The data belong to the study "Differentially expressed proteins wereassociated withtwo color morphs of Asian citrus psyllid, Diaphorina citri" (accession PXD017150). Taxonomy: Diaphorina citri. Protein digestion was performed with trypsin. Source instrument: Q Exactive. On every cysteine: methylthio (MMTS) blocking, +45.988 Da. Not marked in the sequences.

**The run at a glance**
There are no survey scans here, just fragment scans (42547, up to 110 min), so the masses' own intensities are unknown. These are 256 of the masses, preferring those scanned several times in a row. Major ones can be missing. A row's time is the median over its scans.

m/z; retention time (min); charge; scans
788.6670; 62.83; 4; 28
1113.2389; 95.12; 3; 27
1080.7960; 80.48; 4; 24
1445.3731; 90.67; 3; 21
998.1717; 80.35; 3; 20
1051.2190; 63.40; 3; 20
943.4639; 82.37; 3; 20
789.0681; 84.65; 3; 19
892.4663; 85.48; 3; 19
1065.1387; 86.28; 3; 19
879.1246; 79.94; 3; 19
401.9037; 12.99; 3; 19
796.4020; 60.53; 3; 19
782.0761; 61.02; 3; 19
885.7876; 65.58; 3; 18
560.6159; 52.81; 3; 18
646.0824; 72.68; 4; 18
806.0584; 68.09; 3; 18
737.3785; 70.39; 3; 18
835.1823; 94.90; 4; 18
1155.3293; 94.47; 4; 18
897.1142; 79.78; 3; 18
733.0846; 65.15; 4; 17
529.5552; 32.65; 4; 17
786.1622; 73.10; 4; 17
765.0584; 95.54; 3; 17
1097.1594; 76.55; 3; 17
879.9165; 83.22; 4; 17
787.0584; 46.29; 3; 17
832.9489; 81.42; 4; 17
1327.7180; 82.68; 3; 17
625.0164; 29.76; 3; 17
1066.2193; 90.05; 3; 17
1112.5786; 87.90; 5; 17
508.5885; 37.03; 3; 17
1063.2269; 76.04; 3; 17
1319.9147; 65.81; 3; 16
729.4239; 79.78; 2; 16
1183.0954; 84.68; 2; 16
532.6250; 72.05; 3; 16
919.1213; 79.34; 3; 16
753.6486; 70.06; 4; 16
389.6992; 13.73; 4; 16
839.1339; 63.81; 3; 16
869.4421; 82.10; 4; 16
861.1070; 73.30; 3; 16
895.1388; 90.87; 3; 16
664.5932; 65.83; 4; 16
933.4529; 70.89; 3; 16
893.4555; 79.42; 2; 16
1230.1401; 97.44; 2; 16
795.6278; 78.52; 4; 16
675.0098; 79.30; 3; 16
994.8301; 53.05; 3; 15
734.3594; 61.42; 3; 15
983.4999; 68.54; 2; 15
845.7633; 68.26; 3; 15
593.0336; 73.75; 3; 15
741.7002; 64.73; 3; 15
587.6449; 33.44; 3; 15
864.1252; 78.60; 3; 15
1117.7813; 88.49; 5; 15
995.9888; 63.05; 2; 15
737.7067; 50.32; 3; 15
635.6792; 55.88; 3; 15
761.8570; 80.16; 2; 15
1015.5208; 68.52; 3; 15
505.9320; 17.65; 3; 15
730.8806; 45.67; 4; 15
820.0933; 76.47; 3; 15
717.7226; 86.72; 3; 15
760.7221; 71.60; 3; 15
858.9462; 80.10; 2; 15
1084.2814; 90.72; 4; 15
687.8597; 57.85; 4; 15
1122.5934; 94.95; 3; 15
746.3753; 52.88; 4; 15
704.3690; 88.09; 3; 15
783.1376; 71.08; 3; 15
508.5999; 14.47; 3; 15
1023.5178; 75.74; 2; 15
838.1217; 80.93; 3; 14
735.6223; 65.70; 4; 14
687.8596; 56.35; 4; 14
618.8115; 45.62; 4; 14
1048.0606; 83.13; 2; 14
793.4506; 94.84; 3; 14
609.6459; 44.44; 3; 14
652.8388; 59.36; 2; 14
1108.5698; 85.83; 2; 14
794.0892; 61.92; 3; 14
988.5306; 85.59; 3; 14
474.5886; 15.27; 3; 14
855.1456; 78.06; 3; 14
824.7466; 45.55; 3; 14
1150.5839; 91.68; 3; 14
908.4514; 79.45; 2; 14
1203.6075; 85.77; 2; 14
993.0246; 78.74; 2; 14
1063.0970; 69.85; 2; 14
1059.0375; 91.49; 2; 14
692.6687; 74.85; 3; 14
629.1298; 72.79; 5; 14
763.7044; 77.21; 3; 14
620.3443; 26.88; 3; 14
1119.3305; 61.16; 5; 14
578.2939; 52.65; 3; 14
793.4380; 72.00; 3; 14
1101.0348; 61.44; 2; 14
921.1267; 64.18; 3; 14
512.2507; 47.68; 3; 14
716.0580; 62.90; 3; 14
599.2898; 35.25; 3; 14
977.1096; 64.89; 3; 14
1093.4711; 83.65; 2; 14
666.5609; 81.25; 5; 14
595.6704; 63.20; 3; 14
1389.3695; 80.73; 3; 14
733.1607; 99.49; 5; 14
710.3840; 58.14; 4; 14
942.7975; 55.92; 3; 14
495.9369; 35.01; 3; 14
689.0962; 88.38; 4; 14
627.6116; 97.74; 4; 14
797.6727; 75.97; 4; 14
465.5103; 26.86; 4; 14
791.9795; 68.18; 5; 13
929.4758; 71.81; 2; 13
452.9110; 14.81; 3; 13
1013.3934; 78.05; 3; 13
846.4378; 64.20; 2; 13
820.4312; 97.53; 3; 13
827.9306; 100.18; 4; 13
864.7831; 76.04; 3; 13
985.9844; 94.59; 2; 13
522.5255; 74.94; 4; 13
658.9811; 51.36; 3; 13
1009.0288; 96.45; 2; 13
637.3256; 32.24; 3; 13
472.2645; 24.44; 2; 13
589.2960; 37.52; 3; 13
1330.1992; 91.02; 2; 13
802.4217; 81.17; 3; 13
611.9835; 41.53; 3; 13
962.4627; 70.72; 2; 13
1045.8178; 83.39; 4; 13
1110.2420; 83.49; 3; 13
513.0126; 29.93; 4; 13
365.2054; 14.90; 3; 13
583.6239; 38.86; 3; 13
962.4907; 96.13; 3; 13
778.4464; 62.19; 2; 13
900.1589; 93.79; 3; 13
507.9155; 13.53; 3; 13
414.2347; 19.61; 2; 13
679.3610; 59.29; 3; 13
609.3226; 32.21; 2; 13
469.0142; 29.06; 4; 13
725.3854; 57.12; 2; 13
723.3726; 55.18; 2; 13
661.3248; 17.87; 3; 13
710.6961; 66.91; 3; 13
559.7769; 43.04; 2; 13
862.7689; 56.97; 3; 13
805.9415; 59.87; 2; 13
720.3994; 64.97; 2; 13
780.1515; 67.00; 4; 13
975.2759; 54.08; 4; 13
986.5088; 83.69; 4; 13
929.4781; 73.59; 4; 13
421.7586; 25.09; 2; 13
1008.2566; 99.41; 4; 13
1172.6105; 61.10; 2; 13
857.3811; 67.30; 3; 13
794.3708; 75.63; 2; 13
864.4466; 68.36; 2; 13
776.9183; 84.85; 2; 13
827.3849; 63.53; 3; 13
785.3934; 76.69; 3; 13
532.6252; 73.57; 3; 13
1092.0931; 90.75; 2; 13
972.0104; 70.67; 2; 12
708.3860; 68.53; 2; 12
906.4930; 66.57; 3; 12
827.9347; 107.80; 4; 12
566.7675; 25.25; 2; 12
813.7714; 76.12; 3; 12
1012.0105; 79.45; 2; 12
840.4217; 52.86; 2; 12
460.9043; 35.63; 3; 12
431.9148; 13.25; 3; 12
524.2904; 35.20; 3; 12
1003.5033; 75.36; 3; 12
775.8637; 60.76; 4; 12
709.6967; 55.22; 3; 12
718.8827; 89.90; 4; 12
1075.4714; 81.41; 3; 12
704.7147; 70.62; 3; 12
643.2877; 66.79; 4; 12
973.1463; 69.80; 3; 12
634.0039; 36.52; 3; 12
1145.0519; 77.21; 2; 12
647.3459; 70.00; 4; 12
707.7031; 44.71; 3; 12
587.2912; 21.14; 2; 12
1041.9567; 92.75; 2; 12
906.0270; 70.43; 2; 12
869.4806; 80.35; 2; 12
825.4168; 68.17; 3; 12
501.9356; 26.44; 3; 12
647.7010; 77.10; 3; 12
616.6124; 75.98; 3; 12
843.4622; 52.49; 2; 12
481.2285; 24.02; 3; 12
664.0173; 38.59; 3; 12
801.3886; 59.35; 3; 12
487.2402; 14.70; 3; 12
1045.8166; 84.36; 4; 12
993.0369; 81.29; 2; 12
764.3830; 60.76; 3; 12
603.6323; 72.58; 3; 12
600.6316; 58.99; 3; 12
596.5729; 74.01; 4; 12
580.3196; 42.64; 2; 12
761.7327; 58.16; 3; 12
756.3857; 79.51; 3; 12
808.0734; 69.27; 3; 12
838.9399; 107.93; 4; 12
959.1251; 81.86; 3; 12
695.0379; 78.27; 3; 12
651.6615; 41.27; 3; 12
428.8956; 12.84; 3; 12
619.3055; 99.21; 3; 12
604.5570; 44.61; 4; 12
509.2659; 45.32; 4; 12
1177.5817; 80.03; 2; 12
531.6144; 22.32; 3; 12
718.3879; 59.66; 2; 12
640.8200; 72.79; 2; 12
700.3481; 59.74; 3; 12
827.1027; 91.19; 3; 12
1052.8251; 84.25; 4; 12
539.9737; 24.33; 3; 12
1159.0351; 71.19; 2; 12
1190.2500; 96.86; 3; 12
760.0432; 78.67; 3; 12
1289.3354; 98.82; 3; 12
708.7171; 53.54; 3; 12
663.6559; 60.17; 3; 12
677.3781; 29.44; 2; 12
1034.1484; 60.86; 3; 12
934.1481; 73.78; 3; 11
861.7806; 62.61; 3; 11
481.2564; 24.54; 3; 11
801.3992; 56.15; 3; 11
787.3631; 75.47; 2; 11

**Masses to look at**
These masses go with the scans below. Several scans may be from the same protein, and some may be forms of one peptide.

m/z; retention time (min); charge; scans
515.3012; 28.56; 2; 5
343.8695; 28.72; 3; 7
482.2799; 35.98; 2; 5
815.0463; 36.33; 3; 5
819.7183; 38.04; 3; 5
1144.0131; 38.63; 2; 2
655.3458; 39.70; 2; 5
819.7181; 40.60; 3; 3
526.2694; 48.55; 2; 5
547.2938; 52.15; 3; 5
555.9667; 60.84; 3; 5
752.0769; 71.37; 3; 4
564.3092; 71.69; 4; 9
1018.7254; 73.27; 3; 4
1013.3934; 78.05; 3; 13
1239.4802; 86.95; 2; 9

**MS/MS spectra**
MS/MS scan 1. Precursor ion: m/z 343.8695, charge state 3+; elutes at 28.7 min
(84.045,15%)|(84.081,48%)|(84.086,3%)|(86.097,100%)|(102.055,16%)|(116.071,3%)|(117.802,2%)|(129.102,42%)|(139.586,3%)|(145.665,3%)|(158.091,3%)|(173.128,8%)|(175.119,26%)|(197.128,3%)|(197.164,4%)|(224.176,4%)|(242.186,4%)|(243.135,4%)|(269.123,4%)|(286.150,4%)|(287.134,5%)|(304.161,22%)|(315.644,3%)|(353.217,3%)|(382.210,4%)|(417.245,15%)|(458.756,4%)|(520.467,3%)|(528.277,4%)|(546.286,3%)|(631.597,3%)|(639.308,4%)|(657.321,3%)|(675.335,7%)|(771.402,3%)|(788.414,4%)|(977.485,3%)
Ion assignments:
ion	m/z
immonium L/I	86.097
immonium K-NH3	84.081
y1	175.119
y2	304.161
immonium E	102.055
y3	417.245
immonium E-H2O	84.045
y5	675.335
y2-NH3	287.134
y2-H2O	286.150
int. LE	243.135
y4-H2O	528.277
y6	788.414
b2-H2O	224.176
b2	242.186
y7++	458.756
y5-H2O	657.321
y4	546.286
y1-NH3	158.091
Proposed sequence: LKLEELER
Conf.: 99%

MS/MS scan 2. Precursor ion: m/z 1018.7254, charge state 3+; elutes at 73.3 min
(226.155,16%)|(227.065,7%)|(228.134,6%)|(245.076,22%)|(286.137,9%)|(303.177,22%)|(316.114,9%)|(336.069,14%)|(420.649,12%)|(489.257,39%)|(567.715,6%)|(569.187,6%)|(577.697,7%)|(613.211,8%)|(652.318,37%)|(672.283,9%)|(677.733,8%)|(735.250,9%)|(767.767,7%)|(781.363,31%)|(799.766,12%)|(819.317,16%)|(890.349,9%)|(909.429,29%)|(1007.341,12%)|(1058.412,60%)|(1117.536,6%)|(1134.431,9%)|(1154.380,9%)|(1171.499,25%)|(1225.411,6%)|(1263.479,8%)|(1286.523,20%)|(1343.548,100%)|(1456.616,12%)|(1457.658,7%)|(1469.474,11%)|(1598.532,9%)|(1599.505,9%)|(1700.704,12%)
Ion assignments:
ion	m/z
y10	1343.548
y7	1058.412
y3	489.257
y4	652.318
y5	781.363
y6	909.429
y8	1171.499
int. ED	245.076
y2	303.177
y9	1286.523
int. PK	226.155
b3	336.069
y11	1456.616
b14++	799.766
b9	1007.341
y13	1700.704
b13	1469.474
y10++	672.283
b13++	735.250
int. AED	316.114
b14	1598.532
int. IGD	286.137
b10	1154.380
b11++	613.211
b12++	677.733
b10++	577.697
int. ED-H2O	227.065
b10-NH3++	569.187
b11	1225.411
Proposed sequence: CGEPKDTDDM(+15.99)AEDEIGDLCQEYWQR
Conf.: 99%

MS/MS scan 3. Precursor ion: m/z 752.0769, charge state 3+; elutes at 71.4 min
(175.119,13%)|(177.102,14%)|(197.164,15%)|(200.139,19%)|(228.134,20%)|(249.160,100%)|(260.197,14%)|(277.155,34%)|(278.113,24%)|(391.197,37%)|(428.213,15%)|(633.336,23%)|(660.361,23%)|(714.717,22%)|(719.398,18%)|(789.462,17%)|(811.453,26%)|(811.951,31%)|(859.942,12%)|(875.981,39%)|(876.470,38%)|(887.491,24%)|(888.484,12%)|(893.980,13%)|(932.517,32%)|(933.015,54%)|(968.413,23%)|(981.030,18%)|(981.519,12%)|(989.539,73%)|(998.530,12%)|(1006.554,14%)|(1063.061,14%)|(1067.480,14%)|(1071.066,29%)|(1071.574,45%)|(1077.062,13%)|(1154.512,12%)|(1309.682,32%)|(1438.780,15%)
Ion assignments:
ion	m/z
a2	249.160
y16++	989.539
y15++ iso1	933.015
y17++ iso1	1071.574
y14++	875.981
b3	391.197
b2	277.155
y15++	932.517
y10	1309.682
y13++ iso1	811.951
y17++	1071.066
y13++	811.453
int. YN	278.113
int. NL	228.134
int. NL-CO	200.139
y11++	719.398
y16-NH3++	981.030
y6	789.462
int. NLEA	428.213
y2	260.197
Proposed sequence: IYNLEAIKYELDREIMLK
Conf.: 99%

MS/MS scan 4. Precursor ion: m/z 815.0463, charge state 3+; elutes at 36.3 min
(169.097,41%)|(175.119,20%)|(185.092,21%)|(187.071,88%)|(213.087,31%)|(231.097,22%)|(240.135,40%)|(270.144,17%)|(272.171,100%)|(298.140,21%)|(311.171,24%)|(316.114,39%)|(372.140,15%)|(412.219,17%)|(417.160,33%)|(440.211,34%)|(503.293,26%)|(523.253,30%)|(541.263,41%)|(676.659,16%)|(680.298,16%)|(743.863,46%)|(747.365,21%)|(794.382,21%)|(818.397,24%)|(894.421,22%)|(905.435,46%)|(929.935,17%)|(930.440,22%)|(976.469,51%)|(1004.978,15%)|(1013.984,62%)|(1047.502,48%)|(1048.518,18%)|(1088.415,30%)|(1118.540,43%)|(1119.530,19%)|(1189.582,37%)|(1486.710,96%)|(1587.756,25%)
Ion assignments:
ion	m/z
y15	1486.710
b2	187.071
y21++	1013.984
y9	976.469
y10	1047.502
y8	905.435
y15++	743.863
y11	1118.540
int. PAAAET	541.263
int. PA	169.097
int. PAA	240.135
b3	316.114
y12	1189.582
int. PAAAE	440.211
b4	417.160
int. ET-H2O	213.087
y4	503.293
y16	1587.756
int. PAAA	311.171
y7	818.397
int. ET	231.097
y19++ iso1	930.440
y18++	894.421
y6	747.365
int. PAE	298.140
y16++	794.382
y1	175.119
y19++	929.935
int. TPA	270.144
y21-H2O++	1004.978
Proposed sequence: GEETPAAAETPAEAAAASAEDEAKR
Conf.: 99%

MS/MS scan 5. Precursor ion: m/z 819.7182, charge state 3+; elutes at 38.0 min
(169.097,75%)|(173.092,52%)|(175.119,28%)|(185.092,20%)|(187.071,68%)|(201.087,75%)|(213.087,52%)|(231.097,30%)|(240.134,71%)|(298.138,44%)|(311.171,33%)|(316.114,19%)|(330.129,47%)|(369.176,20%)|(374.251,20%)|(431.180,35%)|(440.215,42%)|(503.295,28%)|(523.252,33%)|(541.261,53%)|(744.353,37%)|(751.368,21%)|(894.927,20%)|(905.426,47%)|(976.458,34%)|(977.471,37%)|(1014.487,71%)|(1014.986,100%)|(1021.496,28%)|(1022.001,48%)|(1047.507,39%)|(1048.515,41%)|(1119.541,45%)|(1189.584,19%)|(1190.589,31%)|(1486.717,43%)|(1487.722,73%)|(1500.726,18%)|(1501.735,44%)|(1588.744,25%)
Ion assignments:
ion	m/z
b2	201.087
y15 iso1	1487.722
int. PAA	240.134
int. PAAAET	541.261
a2	173.092
y8	905.426
b3	330.129
int. PAE	298.138
y15	1486.717
int. PAAAE	440.215
y10 iso1	1048.515
y10	1047.507
b4	431.180
y9	976.458
int. PAAA	311.171
y1	175.119
y4	503.295
int. PAEA	369.176
y3	374.251
int. AED	316.114
y12	1189.584
Proposed sequence: GE(+14.02)ETPAAAETPAEAAAASAEDEAKR
Conf.: 20%
Next best: GEE(+14.02)TPAAAETPAEAAAASAEDEAKR, 15%
Too few site-determining ions to place the modification firmly.

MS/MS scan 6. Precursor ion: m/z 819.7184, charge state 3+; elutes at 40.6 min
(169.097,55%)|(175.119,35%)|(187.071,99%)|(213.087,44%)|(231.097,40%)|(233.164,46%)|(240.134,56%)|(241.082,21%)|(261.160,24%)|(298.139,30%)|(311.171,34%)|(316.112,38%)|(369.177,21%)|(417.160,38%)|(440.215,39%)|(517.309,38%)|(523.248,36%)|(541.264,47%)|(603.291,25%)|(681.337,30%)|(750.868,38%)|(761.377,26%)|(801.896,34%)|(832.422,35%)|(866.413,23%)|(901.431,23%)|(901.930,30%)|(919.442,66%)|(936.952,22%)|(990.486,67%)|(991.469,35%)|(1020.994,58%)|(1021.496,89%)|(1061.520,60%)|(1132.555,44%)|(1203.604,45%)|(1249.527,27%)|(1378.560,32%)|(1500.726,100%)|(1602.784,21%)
Against scan 4, this peptide measures about 14.02 Da heavier. Recurring here: scan 4's b2, b3, b4 and y1. Shifted by that mass: that scan's y4 to 517.309, y6 to 761.377, y7 to 832.422, y8 to 919.442, y9 to 990.486.
Ion assignments:
ion	m/z
y15	1500.726
b2	187.071
y21++ iso1	1021.496
y9	990.486
y8	919.442
y10	1061.520
y21++	1020.994
int. PAA	240.134
int. PA	169.097
int. PAAAET	541.264
y12	1203.604
int. ET-H2O	213.087
y11	1132.555
int. ET	231.097
int. PAAAE	440.215
y4	517.309
y15++	750.868
b4	417.160
b3	316.112
y1	175.119
y7	832.422
int. PAAA	311.171
int. PAE	298.139
y18++ iso1	901.930
y6	761.377
y18++	901.431
y19++	936.952
int. PAEA	369.177
Proposed sequence: GEETPAAAETPAEAAAASAEDE(+14.02)AKR
Conf.: 75%
Next best: GEETPAAAETPAEAAAASAEDEAK(+14.02)R, 5%; GEETPAAAETPAEAAAASAE(+14.02)DEAKR, 5%
Too few site-determining ions to place the modification firmly.

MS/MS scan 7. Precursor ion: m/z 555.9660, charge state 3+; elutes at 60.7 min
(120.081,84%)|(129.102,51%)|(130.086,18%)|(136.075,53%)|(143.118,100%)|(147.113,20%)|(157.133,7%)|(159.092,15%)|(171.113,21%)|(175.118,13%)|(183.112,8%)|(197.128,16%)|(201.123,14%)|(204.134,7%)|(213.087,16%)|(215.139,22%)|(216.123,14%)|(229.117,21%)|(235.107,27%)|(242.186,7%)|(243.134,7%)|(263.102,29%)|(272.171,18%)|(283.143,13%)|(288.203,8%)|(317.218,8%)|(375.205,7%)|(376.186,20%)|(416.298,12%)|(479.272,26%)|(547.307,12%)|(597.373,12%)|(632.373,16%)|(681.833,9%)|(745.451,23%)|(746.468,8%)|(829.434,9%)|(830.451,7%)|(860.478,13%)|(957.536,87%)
Ion assignments:
ion	m/z
immonium F	120.081
y1-H2O	129.102
a2	215.139
y1	147.113
y1-NH3	130.086
y5	547.307
y3	317.218
y2	204.134
b2	243.134
Proposed sequence: EIMLKDFEITELGK
Conf.: 90%

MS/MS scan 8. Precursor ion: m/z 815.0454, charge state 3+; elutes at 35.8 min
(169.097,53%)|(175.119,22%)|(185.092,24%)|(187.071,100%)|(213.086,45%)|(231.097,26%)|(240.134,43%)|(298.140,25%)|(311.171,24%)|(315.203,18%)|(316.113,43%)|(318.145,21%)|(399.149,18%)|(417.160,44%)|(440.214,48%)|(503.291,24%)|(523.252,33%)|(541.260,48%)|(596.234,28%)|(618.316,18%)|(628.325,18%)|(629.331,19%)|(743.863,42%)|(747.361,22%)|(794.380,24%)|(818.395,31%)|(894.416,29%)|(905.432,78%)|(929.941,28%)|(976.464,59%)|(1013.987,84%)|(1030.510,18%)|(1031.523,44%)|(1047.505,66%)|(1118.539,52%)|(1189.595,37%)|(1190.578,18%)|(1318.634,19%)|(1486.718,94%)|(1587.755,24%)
Same precursor as scan 4. Shared peaks include that scan's y11, y15, y15++, y16, y16++, y18++, y19++ and y21++.
Ion assignments:
ion	m/z
b2	187.071
y15	1486.718
y21++	1013.987
y8	905.432
y10	1047.505
y9	976.464
int. PA	169.097
y11	1118.539
int. PAAAET	541.260
int. PAAAE	440.214
int. ET-H2O	213.086
b4	417.160
int. PAA	240.134
b3	316.113
y15++	743.863
y7	818.395
y18++	894.416
y19++	929.941
int. ET	231.097
int. PAE	298.140
y4	503.291
y16++	794.380
y16	1587.755
int. PAAA	311.171
y1	175.119
y6	747.361
y13	1318.634
b4-H2O	399.149
y5	618.316
Proposed sequence: GEETPAAAETPAEAAAASAEDEAKR
Conf.: 99%

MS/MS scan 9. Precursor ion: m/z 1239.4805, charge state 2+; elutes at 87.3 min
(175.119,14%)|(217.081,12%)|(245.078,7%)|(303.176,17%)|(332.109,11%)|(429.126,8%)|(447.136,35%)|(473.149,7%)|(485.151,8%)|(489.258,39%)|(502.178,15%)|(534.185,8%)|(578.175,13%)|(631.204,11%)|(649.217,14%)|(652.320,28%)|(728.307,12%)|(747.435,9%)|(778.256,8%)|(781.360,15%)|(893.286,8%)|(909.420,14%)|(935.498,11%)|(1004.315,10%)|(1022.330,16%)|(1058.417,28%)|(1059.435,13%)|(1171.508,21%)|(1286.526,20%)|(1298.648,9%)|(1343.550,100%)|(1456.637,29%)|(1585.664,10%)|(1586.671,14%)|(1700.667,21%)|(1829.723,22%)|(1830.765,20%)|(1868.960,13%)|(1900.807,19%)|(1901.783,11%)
Against scan 2, the neutral mass is about 576.21 Da lighter. Recurring here: that scan's y4, y5, y6, y7, y8, y9, y10 and y11. Shifted by that mass: that scan's b10 to 578.175 (b5 here), b11 to 649.217 (b6 here), b13 to 893.286 (b8 here), b14 to 1022.330 (b9 here).
Ion assignments:
ion	m/z
y10	1343.550
y3	489.258
b4	447.136
y11	1456.637
y4	652.320
y7	1058.417
y8	1171.508
y9	1286.526
y2	303.176
b9	1022.330
y5	781.360
y1	175.119
b6	649.217
y12 iso1	1586.671
y6	909.420
b5	578.175
b2	217.081
b3	332.109
b6-H2O	631.204
b9-H2O	1004.315
y12	1585.664
b8	893.286
b7	778.256
b4-H2O	429.126
int. ED	245.078
Proposed sequence: DTDDMAEDEIGDLCQEYWQR
Conf.: 99%

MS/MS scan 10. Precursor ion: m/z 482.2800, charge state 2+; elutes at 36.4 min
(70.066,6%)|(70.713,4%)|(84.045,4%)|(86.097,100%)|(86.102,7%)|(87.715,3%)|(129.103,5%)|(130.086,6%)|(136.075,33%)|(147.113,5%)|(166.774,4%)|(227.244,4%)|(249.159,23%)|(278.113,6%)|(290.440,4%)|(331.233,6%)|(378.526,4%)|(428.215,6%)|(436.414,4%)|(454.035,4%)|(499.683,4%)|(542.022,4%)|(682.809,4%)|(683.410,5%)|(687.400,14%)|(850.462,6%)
Ion assignments:
ion	m/z
immonium L/I	86.097
immonium Y	136.075
a2	249.159
y6	687.400
int. NLEA	428.215
int. YN	278.113
y3	331.233
y7	850.462
y1-NH3	130.086
y1	147.113
y1-H2O	129.103
immonium E-H2O	84.045
Proposed sequence: IYNLEAIK
Conf.: 95%

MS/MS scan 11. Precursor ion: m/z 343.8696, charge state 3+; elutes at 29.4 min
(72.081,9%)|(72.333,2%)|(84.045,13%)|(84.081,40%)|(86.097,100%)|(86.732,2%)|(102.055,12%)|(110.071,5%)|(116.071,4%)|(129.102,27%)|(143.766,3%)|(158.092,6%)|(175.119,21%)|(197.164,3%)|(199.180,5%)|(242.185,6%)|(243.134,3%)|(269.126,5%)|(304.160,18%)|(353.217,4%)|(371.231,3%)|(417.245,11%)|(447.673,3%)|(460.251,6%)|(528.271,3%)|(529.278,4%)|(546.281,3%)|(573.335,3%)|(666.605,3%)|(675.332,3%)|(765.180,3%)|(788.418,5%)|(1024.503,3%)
The same precursor as scan 1. The peaks in common include scan 1's b2, y1, y2, y3, y4, y5 and y6.
Ion assignments:
ion	m/z
immonium L/I	86.097
immonium K-NH3	84.081
y1	175.119
y2	304.160
immonium E-H2O	84.045
immonium E	102.055
y3	417.245
y1-NH3	158.092
b2	242.185
y6	788.418
int. KLE-H2O	353.217
int. LE	243.134
y5	675.332
int. KLE	371.231
y4-H2O	528.271
y4	546.281
Proposed sequence: LKLEELER
Conf.: 99%

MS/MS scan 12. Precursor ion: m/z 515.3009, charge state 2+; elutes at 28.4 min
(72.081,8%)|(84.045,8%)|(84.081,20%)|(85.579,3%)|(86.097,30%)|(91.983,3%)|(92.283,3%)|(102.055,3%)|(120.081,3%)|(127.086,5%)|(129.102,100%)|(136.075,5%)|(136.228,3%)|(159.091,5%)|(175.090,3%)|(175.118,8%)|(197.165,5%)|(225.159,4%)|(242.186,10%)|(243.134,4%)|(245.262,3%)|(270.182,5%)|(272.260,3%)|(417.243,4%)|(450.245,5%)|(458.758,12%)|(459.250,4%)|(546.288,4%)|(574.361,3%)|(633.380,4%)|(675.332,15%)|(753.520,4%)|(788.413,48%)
The same neutral mass as scan 11, at another charge. Shared peaks include that scan's b2, y1, y3, y4, y5 and y6.
Ion assignments:
ion	m/z
y6	788.413
immonium L/I	86.097
immonium K-NH3	84.081
y5	675.332
y7++	458.758
b2	242.186
y1	175.118
immonium E-H2O	84.045
y7-NH3++	450.245
b2-NH3	225.159
y4	546.288
int. LE	243.134
y3	417.243
immonium E	102.055
Proposed sequence: LKLEELER
Conf.: 99%

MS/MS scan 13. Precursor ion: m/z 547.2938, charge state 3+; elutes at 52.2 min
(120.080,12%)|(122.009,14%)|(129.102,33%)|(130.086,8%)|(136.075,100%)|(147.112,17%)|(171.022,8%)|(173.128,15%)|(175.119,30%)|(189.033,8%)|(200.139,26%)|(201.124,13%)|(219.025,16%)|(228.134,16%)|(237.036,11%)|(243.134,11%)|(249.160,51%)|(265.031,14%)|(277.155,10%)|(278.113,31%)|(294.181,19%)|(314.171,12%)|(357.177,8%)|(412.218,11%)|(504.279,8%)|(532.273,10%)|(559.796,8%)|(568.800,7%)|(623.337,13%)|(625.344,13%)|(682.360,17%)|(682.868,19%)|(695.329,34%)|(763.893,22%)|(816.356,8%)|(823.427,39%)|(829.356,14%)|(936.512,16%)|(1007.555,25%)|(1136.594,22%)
Against scan 3, this peptide measures about 614.35 Da lighter. Shared peaks include that scan's b2. Shifted by that mass, divided by the ion's charge: scan 3's y6 to 175.119 (y1 here), y10 to 695.329 (y5 here), y11++ to 412.218 (y6++ here), y14++ to 568.800 (y9++ here), y15++ to 625.344 (y10++ here).
Ion assignments:
ion	m/z
immonium Y	136.075
a2	249.160
y6	823.427
y5	695.329
int. YN	278.113
y1	175.119
int. NL-CO	200.139
y8	1007.555
y12++	763.893
y9	1136.594
y11++ iso1	682.868
y11++	682.360
int. NL	228.134
y7	936.512
y10++	625.344
int. LEA	314.171
y6++	412.218
int. LE	243.134
b2	277.155
y4	532.273
y9-H2O++	559.796
b4	504.279
int. NLE	357.177
y9++	568.800
Proposed sequence: IYNLEAIKYELDR
Conf.: 99%

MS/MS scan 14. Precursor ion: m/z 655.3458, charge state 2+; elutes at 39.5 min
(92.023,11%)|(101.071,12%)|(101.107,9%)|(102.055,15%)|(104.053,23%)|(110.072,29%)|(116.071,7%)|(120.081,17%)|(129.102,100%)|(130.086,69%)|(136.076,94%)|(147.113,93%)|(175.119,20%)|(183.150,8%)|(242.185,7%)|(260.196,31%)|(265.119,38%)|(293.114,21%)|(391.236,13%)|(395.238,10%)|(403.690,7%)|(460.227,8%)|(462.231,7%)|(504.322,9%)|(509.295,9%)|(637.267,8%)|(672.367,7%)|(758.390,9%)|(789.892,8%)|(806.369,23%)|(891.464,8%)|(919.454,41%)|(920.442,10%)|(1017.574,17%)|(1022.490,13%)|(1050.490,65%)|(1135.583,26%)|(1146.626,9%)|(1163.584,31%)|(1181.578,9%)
Ion assignments:
ion	m/z
y1-H2O	129.102
immonium Y	136.076
y1	147.113
y1-NH3	130.086
b8	1050.490
b7	919.454
a2	265.119
y2	260.196
b9	1163.584
a9	1135.583
b6	806.369
immonium M	104.053
b2	293.114
y8	1017.574
immonium E	102.055
y3	391.236
y6++	395.238
y8++	509.295
y9	1146.626
y4	504.322
immonium K	101.107
a7	891.464
b7++	460.227
b6++	403.690
y2-H2O	242.185
Proposed sequence: YELDREIMLK
Conf.: 99%

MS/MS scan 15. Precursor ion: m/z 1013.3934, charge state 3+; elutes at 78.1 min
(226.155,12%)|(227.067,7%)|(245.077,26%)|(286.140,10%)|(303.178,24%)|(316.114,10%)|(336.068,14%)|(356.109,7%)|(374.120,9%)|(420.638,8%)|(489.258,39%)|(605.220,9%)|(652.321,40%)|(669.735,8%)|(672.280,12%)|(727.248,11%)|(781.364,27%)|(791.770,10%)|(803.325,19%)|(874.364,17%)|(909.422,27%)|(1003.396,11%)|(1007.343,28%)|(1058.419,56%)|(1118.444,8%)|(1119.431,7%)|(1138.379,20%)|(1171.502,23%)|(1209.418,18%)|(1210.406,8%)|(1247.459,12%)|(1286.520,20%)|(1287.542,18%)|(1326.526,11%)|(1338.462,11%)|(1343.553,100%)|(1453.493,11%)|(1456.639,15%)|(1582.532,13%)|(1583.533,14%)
Relative to scan 2, this peptide measures about 16.00 Da lighter. The peaks in common include that scan's y5, y6, y7, y8, y9, y10, y10++ and y11. Shifted by that mass, divided by the ion's charge: scan 2's b10 to 1138.379, b11 to 1209.418, b11++ to 605.220, b12++ to 669.735, b13 to 1453.493.
Ion assignments:
ion	m/z
y10	1343.553
y7	1058.419
y4	652.321
y3	489.258
b9	1007.343
y6	909.422
y5	781.364
int. ED	245.077
y2	303.178
y8	1171.502
y9	1286.520
b10	1138.379
b11	1209.418
y11	1456.639
b14 iso1	1583.533
b3	336.068
b14	1582.532
int. PK	226.155
y10++	672.280
b12	1338.462
b13++	727.248
y10-NH3	1326.526
b13	1453.493
int. AED	316.114
int. IGD	286.140
b14++	791.770
int. EDE	374.120
b11++	605.220
b12++	669.735
int. ED-H2O	227.067
int. EDE-H2O	356.109
Proposed sequence: CGEPKDTDDMAEDEIGDLCQEYWQR
Conf.: 99%

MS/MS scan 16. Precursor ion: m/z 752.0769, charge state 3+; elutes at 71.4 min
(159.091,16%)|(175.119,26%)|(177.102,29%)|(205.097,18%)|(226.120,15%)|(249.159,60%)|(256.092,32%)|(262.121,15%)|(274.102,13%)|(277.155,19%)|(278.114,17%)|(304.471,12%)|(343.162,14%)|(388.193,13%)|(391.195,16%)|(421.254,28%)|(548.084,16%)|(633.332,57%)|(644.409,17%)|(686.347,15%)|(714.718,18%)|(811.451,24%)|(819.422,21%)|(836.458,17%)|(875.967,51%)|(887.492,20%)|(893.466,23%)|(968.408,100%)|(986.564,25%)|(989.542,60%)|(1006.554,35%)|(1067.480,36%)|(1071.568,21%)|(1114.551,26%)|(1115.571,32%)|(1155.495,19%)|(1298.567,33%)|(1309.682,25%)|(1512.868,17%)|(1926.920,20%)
Same precursor as scan 3 and at about the same time. Recurring here: that scan's b2, b3, y10, y13++ and y16++.
Ion assignments:
ion	m/z
y16++	989.542
a2	249.159
b5	633.332
b14++	875.967
y10	1309.682
y13++	811.451
b2	277.155
b3	391.195
b6-H2O	686.347
Proposed sequence: IYNLEAIKYELDREIMLK
Conf.: 90%

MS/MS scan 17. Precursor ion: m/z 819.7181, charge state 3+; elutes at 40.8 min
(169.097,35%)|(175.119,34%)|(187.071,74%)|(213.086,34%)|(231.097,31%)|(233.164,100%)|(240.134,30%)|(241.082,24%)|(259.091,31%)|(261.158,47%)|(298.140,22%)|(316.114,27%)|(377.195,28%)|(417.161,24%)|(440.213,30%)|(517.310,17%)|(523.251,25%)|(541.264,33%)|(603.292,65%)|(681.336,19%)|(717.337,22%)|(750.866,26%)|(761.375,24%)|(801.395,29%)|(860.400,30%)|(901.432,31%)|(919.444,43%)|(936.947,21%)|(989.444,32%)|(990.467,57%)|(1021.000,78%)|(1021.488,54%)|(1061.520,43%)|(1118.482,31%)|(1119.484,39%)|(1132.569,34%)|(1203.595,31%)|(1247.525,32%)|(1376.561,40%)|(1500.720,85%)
Against scan 4, this peptide measures about 14.02 Da heavier. Shared peaks include scan 4's b2, b3, b4 and y1. Shifted by that mass: scan 4's y4 to 517.310, y6 to 761.375, y8 to 919.444, y10 to 1061.520, y11 to 1132.569.
Ion assignments:
ion	m/z
y15	1500.720
y21++	1021.000
b2	187.071
y8	919.444
y10	1061.520
int. PA	169.097
y1	175.119
int. ET-H2O	213.086
y11	1132.569
int. PAAAET	541.264
int. EE	259.091
y18++	901.432
y12	1203.595
int. ET	231.097
int. PAAAE	440.213
int. PAA	240.134
y16++	801.395
b3	316.114
y15++	750.866
b4	417.161
int. EE-H2O	241.082
y6	761.375
int. PAE	298.140
y19++	936.947
y4	517.310
Proposed sequence: GEETPAAAETPAEAAAASAEDE(+14.02)AKR
Conf.: 75%
Next best: GEETPAAAETPAEAAAASAEDEAK(+14.02)R, 5%
Too few site-determining ions to place the modification firmly.

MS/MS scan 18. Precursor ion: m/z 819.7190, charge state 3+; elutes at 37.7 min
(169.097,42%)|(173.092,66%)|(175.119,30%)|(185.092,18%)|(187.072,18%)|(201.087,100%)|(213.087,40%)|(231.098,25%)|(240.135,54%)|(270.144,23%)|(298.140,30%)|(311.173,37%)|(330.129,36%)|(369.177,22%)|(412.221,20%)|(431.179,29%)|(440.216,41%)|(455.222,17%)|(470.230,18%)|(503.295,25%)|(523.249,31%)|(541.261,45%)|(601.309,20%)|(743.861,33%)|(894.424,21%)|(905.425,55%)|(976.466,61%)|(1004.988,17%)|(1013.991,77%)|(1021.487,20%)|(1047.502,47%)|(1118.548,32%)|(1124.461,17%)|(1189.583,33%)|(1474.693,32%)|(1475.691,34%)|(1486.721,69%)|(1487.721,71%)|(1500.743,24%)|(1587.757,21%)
Against scan 4, this peptide measures about 14.02 Da heavier. Recurring here: that scan's y10, y11, y12, y15, y15++, y16, y18++ and y21++. Moved by the same mass: scan 4's b2 to 201.087, b3 to 330.129, b4 to 431.179.
Ion assignments:
ion	m/z
b2	201.087
y21++	1013.991
y15 iso1	1487.721
y15	1486.721
a2	173.092
y9	976.466
y8	905.425
int. PAA	240.135
y10	1047.502
int. PAAAET	541.261
int. PA	169.097
int. PAAAE	440.216
int. ET-H2O	213.087
int. PAAA	311.173
b3	330.129
y12	1189.583
y15++	743.861
y11	1118.548
y1	175.119
int. PAE	298.140
b4	431.179
y4	503.295
int. ET	231.098
int. TPA	270.144
int. PAEA	369.177
y18++	894.424
y16	1587.757
y21-H2O++	1004.988
Proposed sequence: GE(+14.02)ETPAAAETPAEAAAASAEDEAKR
Conf.: 60%
Next best: GEE(+14.02)TPAAAETPAEAAAASAEDEAKR, 25%
Too few site-determining ions to place the modification firmly.

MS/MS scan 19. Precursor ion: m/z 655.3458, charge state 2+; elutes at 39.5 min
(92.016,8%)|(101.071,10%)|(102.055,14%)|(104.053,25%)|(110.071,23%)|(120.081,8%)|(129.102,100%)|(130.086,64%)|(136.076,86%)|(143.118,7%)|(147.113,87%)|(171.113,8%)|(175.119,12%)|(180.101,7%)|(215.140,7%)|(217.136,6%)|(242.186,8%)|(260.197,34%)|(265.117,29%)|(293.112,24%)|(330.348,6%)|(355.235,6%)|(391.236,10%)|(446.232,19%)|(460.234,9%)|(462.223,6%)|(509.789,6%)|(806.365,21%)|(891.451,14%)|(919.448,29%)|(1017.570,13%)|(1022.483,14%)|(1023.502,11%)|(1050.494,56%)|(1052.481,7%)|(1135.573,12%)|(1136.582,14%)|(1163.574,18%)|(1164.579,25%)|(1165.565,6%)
Same precursor as scan 14 and at about the same time. The peaks in common include scan 14's b7, b7++, b8, b9, y1, y2, y3 and y8.
Ion assignments:
ion	m/z
y1-H2O	129.102
y1	147.113
immonium Y	136.076
y1-NH3	130.086
b8	1050.494
y2	260.197
a2	265.117
b7	919.448
immonium M	104.053
b9 iso1	1164.579
b2	293.112
b6	806.365
b9	1163.574
a9 iso1	1136.582
a7	891.451
immonium E	102.055
y8	1017.570
a9	1135.573
y3	391.236
b7++	460.234
y2-H2O	242.186
Proposed sequence: YELDREIMLK
Conf.: 99%

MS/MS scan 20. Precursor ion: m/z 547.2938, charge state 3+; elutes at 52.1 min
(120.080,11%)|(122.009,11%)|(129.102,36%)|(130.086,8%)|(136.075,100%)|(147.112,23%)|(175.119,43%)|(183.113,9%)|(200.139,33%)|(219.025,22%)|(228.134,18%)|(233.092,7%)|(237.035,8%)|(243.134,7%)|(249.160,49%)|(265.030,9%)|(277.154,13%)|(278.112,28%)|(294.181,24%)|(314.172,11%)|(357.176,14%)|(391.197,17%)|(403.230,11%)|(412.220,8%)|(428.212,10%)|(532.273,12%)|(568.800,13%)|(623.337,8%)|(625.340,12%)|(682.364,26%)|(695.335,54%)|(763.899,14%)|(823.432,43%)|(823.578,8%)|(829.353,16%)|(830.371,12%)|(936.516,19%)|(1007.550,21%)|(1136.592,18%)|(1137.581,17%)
Same precursor as scan 13 and at about the same time. Shared peaks include that scan's y6++, y7, y8, y9, y9++, y10++, y11++ and y12++.
Ion assignments:
ion	m/z
immonium Y	136.075
y5	695.335
a2	249.160
y6	823.432
y1	175.119
int. NL-CO	200.139
int. YN	278.112
y11++	682.364
y8	1007.550
y7	936.516
int. NL	228.134
y9	1136.592
b3	391.197
y12++	763.899
int. NLE	357.176
b2	277.154
y9++	568.800
y10++	625.340
y4	532.273
y3	403.230
int. LEA	314.172
int. NLEA	428.212
y6++	412.220
int. LE	243.134
Proposed sequence: IYNLEAIKYELDR
Conf.: 99%

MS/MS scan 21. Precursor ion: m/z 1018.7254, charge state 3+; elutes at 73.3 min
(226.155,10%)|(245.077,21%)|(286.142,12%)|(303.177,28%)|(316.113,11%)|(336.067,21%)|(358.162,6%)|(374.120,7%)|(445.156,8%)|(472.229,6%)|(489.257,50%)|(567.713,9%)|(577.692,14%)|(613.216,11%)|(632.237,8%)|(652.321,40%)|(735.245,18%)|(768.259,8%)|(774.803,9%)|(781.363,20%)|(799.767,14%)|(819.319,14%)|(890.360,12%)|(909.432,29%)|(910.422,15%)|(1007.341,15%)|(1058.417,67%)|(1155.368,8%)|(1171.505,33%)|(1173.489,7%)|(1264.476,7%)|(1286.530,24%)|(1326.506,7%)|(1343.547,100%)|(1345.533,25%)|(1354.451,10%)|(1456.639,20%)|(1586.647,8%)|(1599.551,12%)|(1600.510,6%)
Same precursor as scan 2 and at about the same time. Shared peaks include scan 2's y4, y5, y6, y7, y8, y9, y10 and y11.
Ion assignments:
ion	m/z
y10	1343.547
y7	1058.417
y3	489.257
y4	652.321
y8	1171.505
y6	909.432
y2	303.177
y9	1286.530
b3	336.067
int. ED	245.077
y11	1456.639
y5	781.363
b13++	735.245
b9	1007.341
b10++	577.692
b14++	799.767
b11++	613.216
int. AED	316.113
int. PK	226.155
b12	1354.451
int. AEDE	445.156
y10-NH3	1326.506
int. EDE	374.120
int. DEI	358.162
y3-NH3	472.229
Proposed sequence: CGEPKDTDDM(+15.99)AEDEIGDLCQEYWQR
Conf.: 99%

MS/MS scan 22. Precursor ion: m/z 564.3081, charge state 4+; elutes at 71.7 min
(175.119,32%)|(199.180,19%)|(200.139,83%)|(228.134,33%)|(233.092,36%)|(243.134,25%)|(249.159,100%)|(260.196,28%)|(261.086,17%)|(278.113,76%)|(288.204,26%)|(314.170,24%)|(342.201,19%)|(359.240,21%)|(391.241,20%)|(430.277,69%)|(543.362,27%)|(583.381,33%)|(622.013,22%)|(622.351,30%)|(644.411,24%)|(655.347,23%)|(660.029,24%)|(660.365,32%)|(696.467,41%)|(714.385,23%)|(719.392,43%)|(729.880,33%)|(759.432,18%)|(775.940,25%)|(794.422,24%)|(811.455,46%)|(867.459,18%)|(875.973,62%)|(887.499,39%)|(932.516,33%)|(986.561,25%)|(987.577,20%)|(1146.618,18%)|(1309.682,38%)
The same neutral mass as scan 3, in a different charge state and at about the same time. Shared peaks include that scan's y2, y10, y11++, y13++, y14++ and y15++.
Ion assignments:
ion	m/z
a2	249.159
y14++	875.973
y13++	811.455
y11++	719.392
y10	1309.682
y15++	932.516
y16+++ iso1	660.365
y15+++ iso1	622.351
y2	260.196
y12++	775.940
int. LEA	314.170
y16+++	660.029
y10++	655.347
y17+++	714.385
y15+++	622.013
y3	391.241
y14-NH3++	867.459
y9	1146.618
Proposed sequence: IYNLEAIKYELDREIMLK
Conf.: 99%

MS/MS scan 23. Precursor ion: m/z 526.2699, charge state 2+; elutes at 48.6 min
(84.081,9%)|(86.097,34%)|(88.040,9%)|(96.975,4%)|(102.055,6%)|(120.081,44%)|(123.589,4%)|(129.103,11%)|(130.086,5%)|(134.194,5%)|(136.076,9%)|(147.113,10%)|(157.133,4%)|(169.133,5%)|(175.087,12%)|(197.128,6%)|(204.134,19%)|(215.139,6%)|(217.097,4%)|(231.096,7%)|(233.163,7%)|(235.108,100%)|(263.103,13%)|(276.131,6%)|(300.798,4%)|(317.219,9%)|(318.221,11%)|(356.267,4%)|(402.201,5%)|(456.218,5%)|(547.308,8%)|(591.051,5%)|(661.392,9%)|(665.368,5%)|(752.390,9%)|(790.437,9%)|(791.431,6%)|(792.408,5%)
Relative to scan 7, this peptide measures about 614.35 Da lighter. Recurring here: scan 7's y1, y2, y3 and y5.
Ion assignments:
ion	m/z
a2	235.108
immonium F	120.081
immonium L/I	86.097
y2	204.134
b2	263.103
y1-H2O	129.103
y1	147.113
y3	317.219
immonium K-NH3	84.081
a1	88.040
y5	547.308
int. TE	231.096
int. IT	215.139
immonium E	102.055
int. IT-H2O	197.128
y1-NH3	130.086
Proposed sequence: DFEITELGK
Conf.: 99%

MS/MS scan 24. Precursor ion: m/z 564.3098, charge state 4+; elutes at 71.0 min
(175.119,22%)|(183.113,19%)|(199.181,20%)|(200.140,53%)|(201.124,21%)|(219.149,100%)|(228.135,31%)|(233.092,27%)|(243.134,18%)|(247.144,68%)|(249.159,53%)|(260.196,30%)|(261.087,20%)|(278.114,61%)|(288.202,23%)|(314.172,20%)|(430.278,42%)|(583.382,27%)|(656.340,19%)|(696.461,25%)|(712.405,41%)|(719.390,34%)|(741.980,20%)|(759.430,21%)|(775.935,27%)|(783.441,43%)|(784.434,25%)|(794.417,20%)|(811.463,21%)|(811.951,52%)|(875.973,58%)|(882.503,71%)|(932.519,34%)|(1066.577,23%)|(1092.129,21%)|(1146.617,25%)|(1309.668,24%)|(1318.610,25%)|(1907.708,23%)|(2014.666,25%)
The same neutral mass as scan 3, at another charge and at about the same time. Shared peaks include that scan's y2, y10, y11++, y13++, y14++ and y15++.
Ion assignments:
ion	m/z
y14++	875.973
a2	249.159
y15++	932.519
y11++	719.390
y2	260.196
y12++	775.935
y9	1146.617
y10	1309.668
y13++	811.463
int. LEA	314.172
Proposed sequence: IYNLEAIKYELDREIMLK
Conf.: 90%

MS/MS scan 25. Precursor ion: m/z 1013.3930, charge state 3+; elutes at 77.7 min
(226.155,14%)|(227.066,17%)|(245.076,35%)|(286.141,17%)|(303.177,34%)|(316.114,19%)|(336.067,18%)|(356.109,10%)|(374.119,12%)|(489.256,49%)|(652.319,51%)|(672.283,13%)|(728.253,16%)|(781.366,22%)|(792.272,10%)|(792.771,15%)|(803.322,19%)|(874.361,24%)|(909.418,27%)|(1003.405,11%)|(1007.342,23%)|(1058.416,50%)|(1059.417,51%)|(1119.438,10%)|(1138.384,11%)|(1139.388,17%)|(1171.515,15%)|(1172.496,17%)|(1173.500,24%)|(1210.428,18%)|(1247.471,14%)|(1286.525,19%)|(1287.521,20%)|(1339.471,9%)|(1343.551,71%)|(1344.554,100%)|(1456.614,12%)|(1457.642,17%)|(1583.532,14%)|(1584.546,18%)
Same precursor as scan 15 and at about the same time. The peaks in common include that scan's y3, y4, y5, y6, y7, y9, y10 and y10++.
Ion assignments:
ion	m/z
y10 iso1	1344.554
y10	1343.551
y4	652.319
y7 iso1	1059.417
y7	1058.416
y3	489.256
int. ED	245.076
y2	303.177
y6	909.418
b9	1007.342
y5	781.366
y9 iso1	1287.521
int. AED	316.114
y9	1286.525
b3	336.067
int. IGD	286.141
int. ED-H2O	227.066
int. PK	226.155
y10++	672.283
int. EDE	374.119
b10	1138.384
int. EDE-H2O	356.109
Proposed sequence: CGEPKDTDDMAEDEIGDLCQEYWQR
Conf.: 99%

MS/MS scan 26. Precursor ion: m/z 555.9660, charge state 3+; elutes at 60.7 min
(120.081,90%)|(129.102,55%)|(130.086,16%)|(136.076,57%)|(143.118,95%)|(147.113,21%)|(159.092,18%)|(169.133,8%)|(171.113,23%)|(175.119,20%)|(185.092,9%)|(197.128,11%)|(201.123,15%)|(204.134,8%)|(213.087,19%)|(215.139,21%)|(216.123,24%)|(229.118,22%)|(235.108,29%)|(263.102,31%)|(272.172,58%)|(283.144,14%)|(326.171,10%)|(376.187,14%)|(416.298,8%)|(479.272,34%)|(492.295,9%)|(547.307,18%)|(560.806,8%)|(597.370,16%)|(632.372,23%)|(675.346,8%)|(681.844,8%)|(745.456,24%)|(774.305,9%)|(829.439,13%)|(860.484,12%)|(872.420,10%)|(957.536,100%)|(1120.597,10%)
The same precursor as scan 7 and at about the same time. The peaks in common include scan 7's y1, y2 and y5.
Ion assignments:
ion	m/z
immonium F	120.081
y1-H2O	129.102
a2	215.139
y1	147.113
y5	547.307
y1-NH3	130.086
y2	204.134
b11++	675.346
Proposed sequence: EIMLKDFEITELGK
Conf.: 90%

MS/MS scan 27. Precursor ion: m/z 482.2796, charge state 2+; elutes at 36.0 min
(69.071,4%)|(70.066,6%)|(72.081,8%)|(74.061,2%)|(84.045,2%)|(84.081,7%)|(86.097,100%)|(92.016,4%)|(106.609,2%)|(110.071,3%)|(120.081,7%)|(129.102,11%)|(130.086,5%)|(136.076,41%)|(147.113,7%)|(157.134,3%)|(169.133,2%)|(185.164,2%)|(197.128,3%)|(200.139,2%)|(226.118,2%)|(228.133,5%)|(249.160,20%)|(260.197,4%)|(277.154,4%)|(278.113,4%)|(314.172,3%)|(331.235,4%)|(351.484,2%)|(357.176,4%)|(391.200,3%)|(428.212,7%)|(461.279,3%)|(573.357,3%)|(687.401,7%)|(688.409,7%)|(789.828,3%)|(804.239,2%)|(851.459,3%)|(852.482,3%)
Same precursor as scan 10 and at about the same time. Recurring here: scan 10's y1, y3 and y6.
Ion assignments:
ion	m/z
immonium L/I	86.097
immonium Y	136.076
a2	249.160
y1-H2O	129.102
immonium K-NH3	84.081
y1	147.113
int. NLEA	428.212
y6	687.401
y1-NH3	130.086
int. NL	228.133
int. NLE	357.176
y3	331.235
b2	277.154
int. YN	278.113
y2	260.197
b3	391.200
int. LEA	314.172
y5	573.357
int. NL-CO	200.139
immonium E-H2O	84.045
Proposed sequence: IYNLEAIK
Conf.: 99%

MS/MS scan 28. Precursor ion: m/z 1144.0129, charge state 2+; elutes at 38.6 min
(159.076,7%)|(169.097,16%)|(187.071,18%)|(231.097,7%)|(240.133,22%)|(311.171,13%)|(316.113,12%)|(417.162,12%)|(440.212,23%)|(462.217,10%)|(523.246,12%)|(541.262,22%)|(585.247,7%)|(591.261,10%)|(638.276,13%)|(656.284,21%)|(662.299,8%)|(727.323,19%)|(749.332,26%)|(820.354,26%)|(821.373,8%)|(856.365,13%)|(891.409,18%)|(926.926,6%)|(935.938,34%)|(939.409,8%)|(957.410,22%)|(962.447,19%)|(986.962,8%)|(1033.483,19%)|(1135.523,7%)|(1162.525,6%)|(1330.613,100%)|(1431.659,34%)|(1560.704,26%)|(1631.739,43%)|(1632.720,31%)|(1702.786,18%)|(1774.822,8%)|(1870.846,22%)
Against scan 8, the neutral mass is about 156.10 Da lighter. Shared peaks include that scan's b2, b3 and b4. Shifted by that mass: that scan's y5 to 462.217 (y4 here), y6 to 591.261 (y5 here), y7 to 662.299 (y6 here), y8 to 749.332 (y7 here), y9 to 820.354 (y8 here).
Ion assignments:
ion	m/z
y14	1330.613
y17	1631.739
y15	1431.659
y20++	935.938
y7	749.332
y16	1560.704
y8	820.354
int. PAAAE	440.212
int. PAAAET	541.262
b10	957.410
int. PAA	240.133
y20	1870.846
b7	656.284
b8	727.323
y11	1033.483
y10	962.447
b2	187.071
y9	891.409
y18	1702.786
int. PA	169.097
b7-H2O	638.276
b9	856.365
int. PAAA	311.171
b3	316.113
b4	417.162
y5	591.261
y4	462.217
y6	662.299
b10-H2O	939.409
prec-NH3++	1135.523
int. ET	231.097
b6	585.247
a2	159.076
y20-H2O++	926.926
y12	1162.525
Proposed sequence: GEETPAAAETPAEAAAASAEDEAK
Conf.: 99%

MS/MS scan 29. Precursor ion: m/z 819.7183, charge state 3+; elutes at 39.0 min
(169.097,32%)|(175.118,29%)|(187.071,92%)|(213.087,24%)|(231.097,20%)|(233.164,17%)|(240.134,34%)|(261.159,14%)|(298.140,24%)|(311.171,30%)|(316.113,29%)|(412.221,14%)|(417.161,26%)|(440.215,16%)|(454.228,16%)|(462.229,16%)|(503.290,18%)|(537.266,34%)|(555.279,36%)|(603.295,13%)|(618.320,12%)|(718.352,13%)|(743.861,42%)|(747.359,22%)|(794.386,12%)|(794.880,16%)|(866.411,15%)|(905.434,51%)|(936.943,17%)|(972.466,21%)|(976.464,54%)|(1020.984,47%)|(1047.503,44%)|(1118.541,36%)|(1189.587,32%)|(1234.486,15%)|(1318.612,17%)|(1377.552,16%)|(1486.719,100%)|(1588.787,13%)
Relative to scan 4, this peptide measures about 14.02 Da heavier. Shared peaks include that scan's y8, y9, y10, y11, y12, y15, y15++ and y16++. Moved by the same mass, divided by the ion's charge: scan 4's y19++ to 936.943, y21++ to 1020.984.
Ion assignments:
ion	m/z
y15	1486.719
b2	187.071
y9	976.464
y8	905.434
y21++	1020.984
y10	1047.503
y15++	743.861
int. PAAAE(+14.02)T	555.279
y11	1118.541
int. PAA	240.134
int. PA	169.097
y12	1189.587
int. PAAA	311.171
y1	175.118
b3	316.113
b4	417.161
int. PAE	298.140
int. ET-H2O	213.087
y6	747.359
y20++	972.466
int. ET	231.097
y4	503.290
y13	1318.612
y19++	936.943
int. PAAAE(+14.02)	454.228
int. PAEAA	440.215
y5	618.320
y16++	794.386
Proposed sequence: GEETPAAAE(+14.02)TPAEAAAASAEDEAKR
Conf.: 85%

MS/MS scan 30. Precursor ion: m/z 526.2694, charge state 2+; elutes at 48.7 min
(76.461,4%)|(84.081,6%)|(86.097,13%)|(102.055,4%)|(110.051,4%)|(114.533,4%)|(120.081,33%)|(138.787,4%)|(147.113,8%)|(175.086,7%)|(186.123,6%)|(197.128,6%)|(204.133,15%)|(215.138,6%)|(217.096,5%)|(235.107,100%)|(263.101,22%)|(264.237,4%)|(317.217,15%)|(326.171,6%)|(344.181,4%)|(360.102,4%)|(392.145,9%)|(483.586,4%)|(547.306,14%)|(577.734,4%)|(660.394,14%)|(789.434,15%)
The same precursor as scan 23 and at about the same time. Recurring here: scan 23's b2, y1, y2, y3 and y5.
Ion assignments:
ion	m/z
a2	235.107
immonium F	120.081
b2	263.101
y3	317.217
y7	789.434
y2	204.133
y5	547.306
y6	660.394
immonium L/I	86.097
b3	392.145
y1	147.113
immonium K-NH3	84.081
int. EIT-H2O	326.171
y2-H2O	186.123
int. IT	215.138
int. IT-H2O	197.128
int. EIT	344.181
immonium E	102.055
Proposed sequence: DFEITELGK
Conf.: 99%

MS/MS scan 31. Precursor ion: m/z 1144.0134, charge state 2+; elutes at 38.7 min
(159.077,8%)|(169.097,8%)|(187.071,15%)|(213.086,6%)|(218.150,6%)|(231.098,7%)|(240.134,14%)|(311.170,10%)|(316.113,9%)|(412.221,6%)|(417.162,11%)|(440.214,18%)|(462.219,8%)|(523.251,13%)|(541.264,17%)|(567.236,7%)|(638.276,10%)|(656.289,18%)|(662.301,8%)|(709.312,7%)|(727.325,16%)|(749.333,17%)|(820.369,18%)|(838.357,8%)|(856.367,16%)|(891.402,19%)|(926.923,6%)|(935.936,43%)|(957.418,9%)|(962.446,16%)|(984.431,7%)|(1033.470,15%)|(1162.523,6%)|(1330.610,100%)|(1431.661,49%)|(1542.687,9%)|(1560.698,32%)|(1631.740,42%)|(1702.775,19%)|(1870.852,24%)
The same precursor as scan 28 and at about the same time. Shared peaks include scan 28's y12, y14, y15, y16, y17, y18, y20 and y20++.
Ion assignments:
ion	m/z
y14	1330.610
y15	1431.661
y20++	935.936
y17	1631.740
y16	1560.698
y20	1870.852
y18	1702.775
y9	891.402
int. PAAAE	440.214
y8	820.369
b7	656.289
int. PAAAET	541.264
y7	749.333
b8	727.325
y10	962.446
b9	856.367
y11	1033.470
b2	187.071
int. PAA	240.134
b4	417.162
int. PAAA	311.170
b7-H2O	638.276
b10	957.418
b3	316.113
y16-H2O	1542.687
y6	662.301
a2	159.077
int. PA	169.097
y4	462.219
b9-H2O	838.357
b6-H2O	567.236
int. ET	231.098
b8-H2O	709.312
y2	218.150
y12	1162.523
y20-H2O++	926.923
int. ET-H2O	213.086
Proposed sequence: GEETPAAAETPAEAAAASAEDEAK
Conf.: 99%

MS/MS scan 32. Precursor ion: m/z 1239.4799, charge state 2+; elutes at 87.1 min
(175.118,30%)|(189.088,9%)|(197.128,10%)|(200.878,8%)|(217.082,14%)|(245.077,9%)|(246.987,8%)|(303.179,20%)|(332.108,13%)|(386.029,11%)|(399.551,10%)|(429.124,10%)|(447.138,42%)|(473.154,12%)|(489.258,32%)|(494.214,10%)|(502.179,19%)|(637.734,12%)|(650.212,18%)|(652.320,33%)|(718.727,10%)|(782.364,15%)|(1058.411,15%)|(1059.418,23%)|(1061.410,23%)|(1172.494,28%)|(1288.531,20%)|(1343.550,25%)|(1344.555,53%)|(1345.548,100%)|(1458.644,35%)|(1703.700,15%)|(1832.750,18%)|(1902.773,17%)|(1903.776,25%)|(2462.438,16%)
The same precursor as scan 9 and at about the same time. The peaks in common include scan 9's b3, b4, y1, y2, y3, y4, y7 and y10.
Ion assignments:
ion	m/z
b4	447.138
y4	652.320
y3	489.258
y1	175.118
y10	1343.550
y2	303.179
y7	1058.411
b2	217.082
b3	332.108
b4-H2O	429.124
a2	189.088
Proposed sequence: DTDDMAEDEIGDLCQEYWQR
Conf.: 90%

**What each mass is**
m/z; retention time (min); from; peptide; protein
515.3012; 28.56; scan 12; LKLEELER; Skin secretory protein xP2-like isoform X1 (A0A1S3D9I6)
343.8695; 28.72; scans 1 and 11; LKLEELER; Skin secretory protein xP2-like isoform X1 (A0A1S3D9I6)
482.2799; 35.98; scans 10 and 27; IYNLEAIK; Skin secretory protein xP2-like isoform X1 (A0A1S3D9I6)
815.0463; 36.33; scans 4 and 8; GEETPAAAETPAEAAAASAEDEAKR; Skin secretory protein xP2-like isoform X1 (A0A1S3D9I6)
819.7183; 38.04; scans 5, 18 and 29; GEETPAAAE(+14.02)TPAEAAAASAEDEAKR; Skin secretory protein xP2-like isoform X1 (A0A1S3D9I6)
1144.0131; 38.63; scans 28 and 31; GEETPAAAETPAEAAAASAEDEAK; Skin secretory protein xP2-like isoform X1 (A0A1S3D9I6)
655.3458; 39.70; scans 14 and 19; YELDREIMLK; Skin secretory protein xP2-like isoform X1 (A0A1S3D9I6)
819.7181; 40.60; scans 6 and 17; GEETPAAAETPAEAAAASAEDE(+14.02)AKR (uncertain); Skin secretory protein xP2-like isoform X1 (A0A1S3D9I6), if the peptide is right
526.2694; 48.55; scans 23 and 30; DFEITELGK; Skin secretory protein xP2-like isoform X1 (A0A1S3D9I6)
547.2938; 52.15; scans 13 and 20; IYNLEAIKYELDR; Skin secretory protein xP2-like isoform X1 (A0A1S3D9I6)
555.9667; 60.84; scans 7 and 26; EIMLKDFEITELGK; Skin secretory protein xP2-like isoform X1 (A0A1S3D9I6)
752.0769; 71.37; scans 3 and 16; IYNLEAIKYELDREIMLK; Skin secretory protein xP2-like isoform X1 (A0A1S3D9I6)
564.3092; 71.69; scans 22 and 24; IYNLEAIKYELDREIMLK; Skin secretory protein xP2-like isoform X1 (A0A1S3D9I6)
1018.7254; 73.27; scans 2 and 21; CGEPKDTDDM(+15.99)AEDEIGDLCQEYWQR; Skin secretory protein xP2-like isoform X1 (A0A1S3D9I6)
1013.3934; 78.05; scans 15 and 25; CGEPKDTDDMAEDEIGDLCQEYWQR; Skin secretory protein xP2-like isoform X1 (A0A1S3D9I6)
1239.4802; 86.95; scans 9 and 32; DTDDMAEDEIGDLCQEYWQR; Skin secretory protein xP2-like isoform X1 (A0A1S3D9I6)

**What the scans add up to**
- Scans 1, 2, 3, 4, 6, 7, 8, 9, 10, 11, 12, 13, 14, 15, 16, 18, 19, 20, 21, 22, 23, 24, 25, 26, 27, 28, 29, 30, 31 and 32: 11 peptides of Skin secretory protein xP2-like isoform X1 (LOC103514141, A0A1S3D9I6). These scans cover residues 2-34 and 95-146 of its 471 residues. Scans 5 and 17 may belong here too.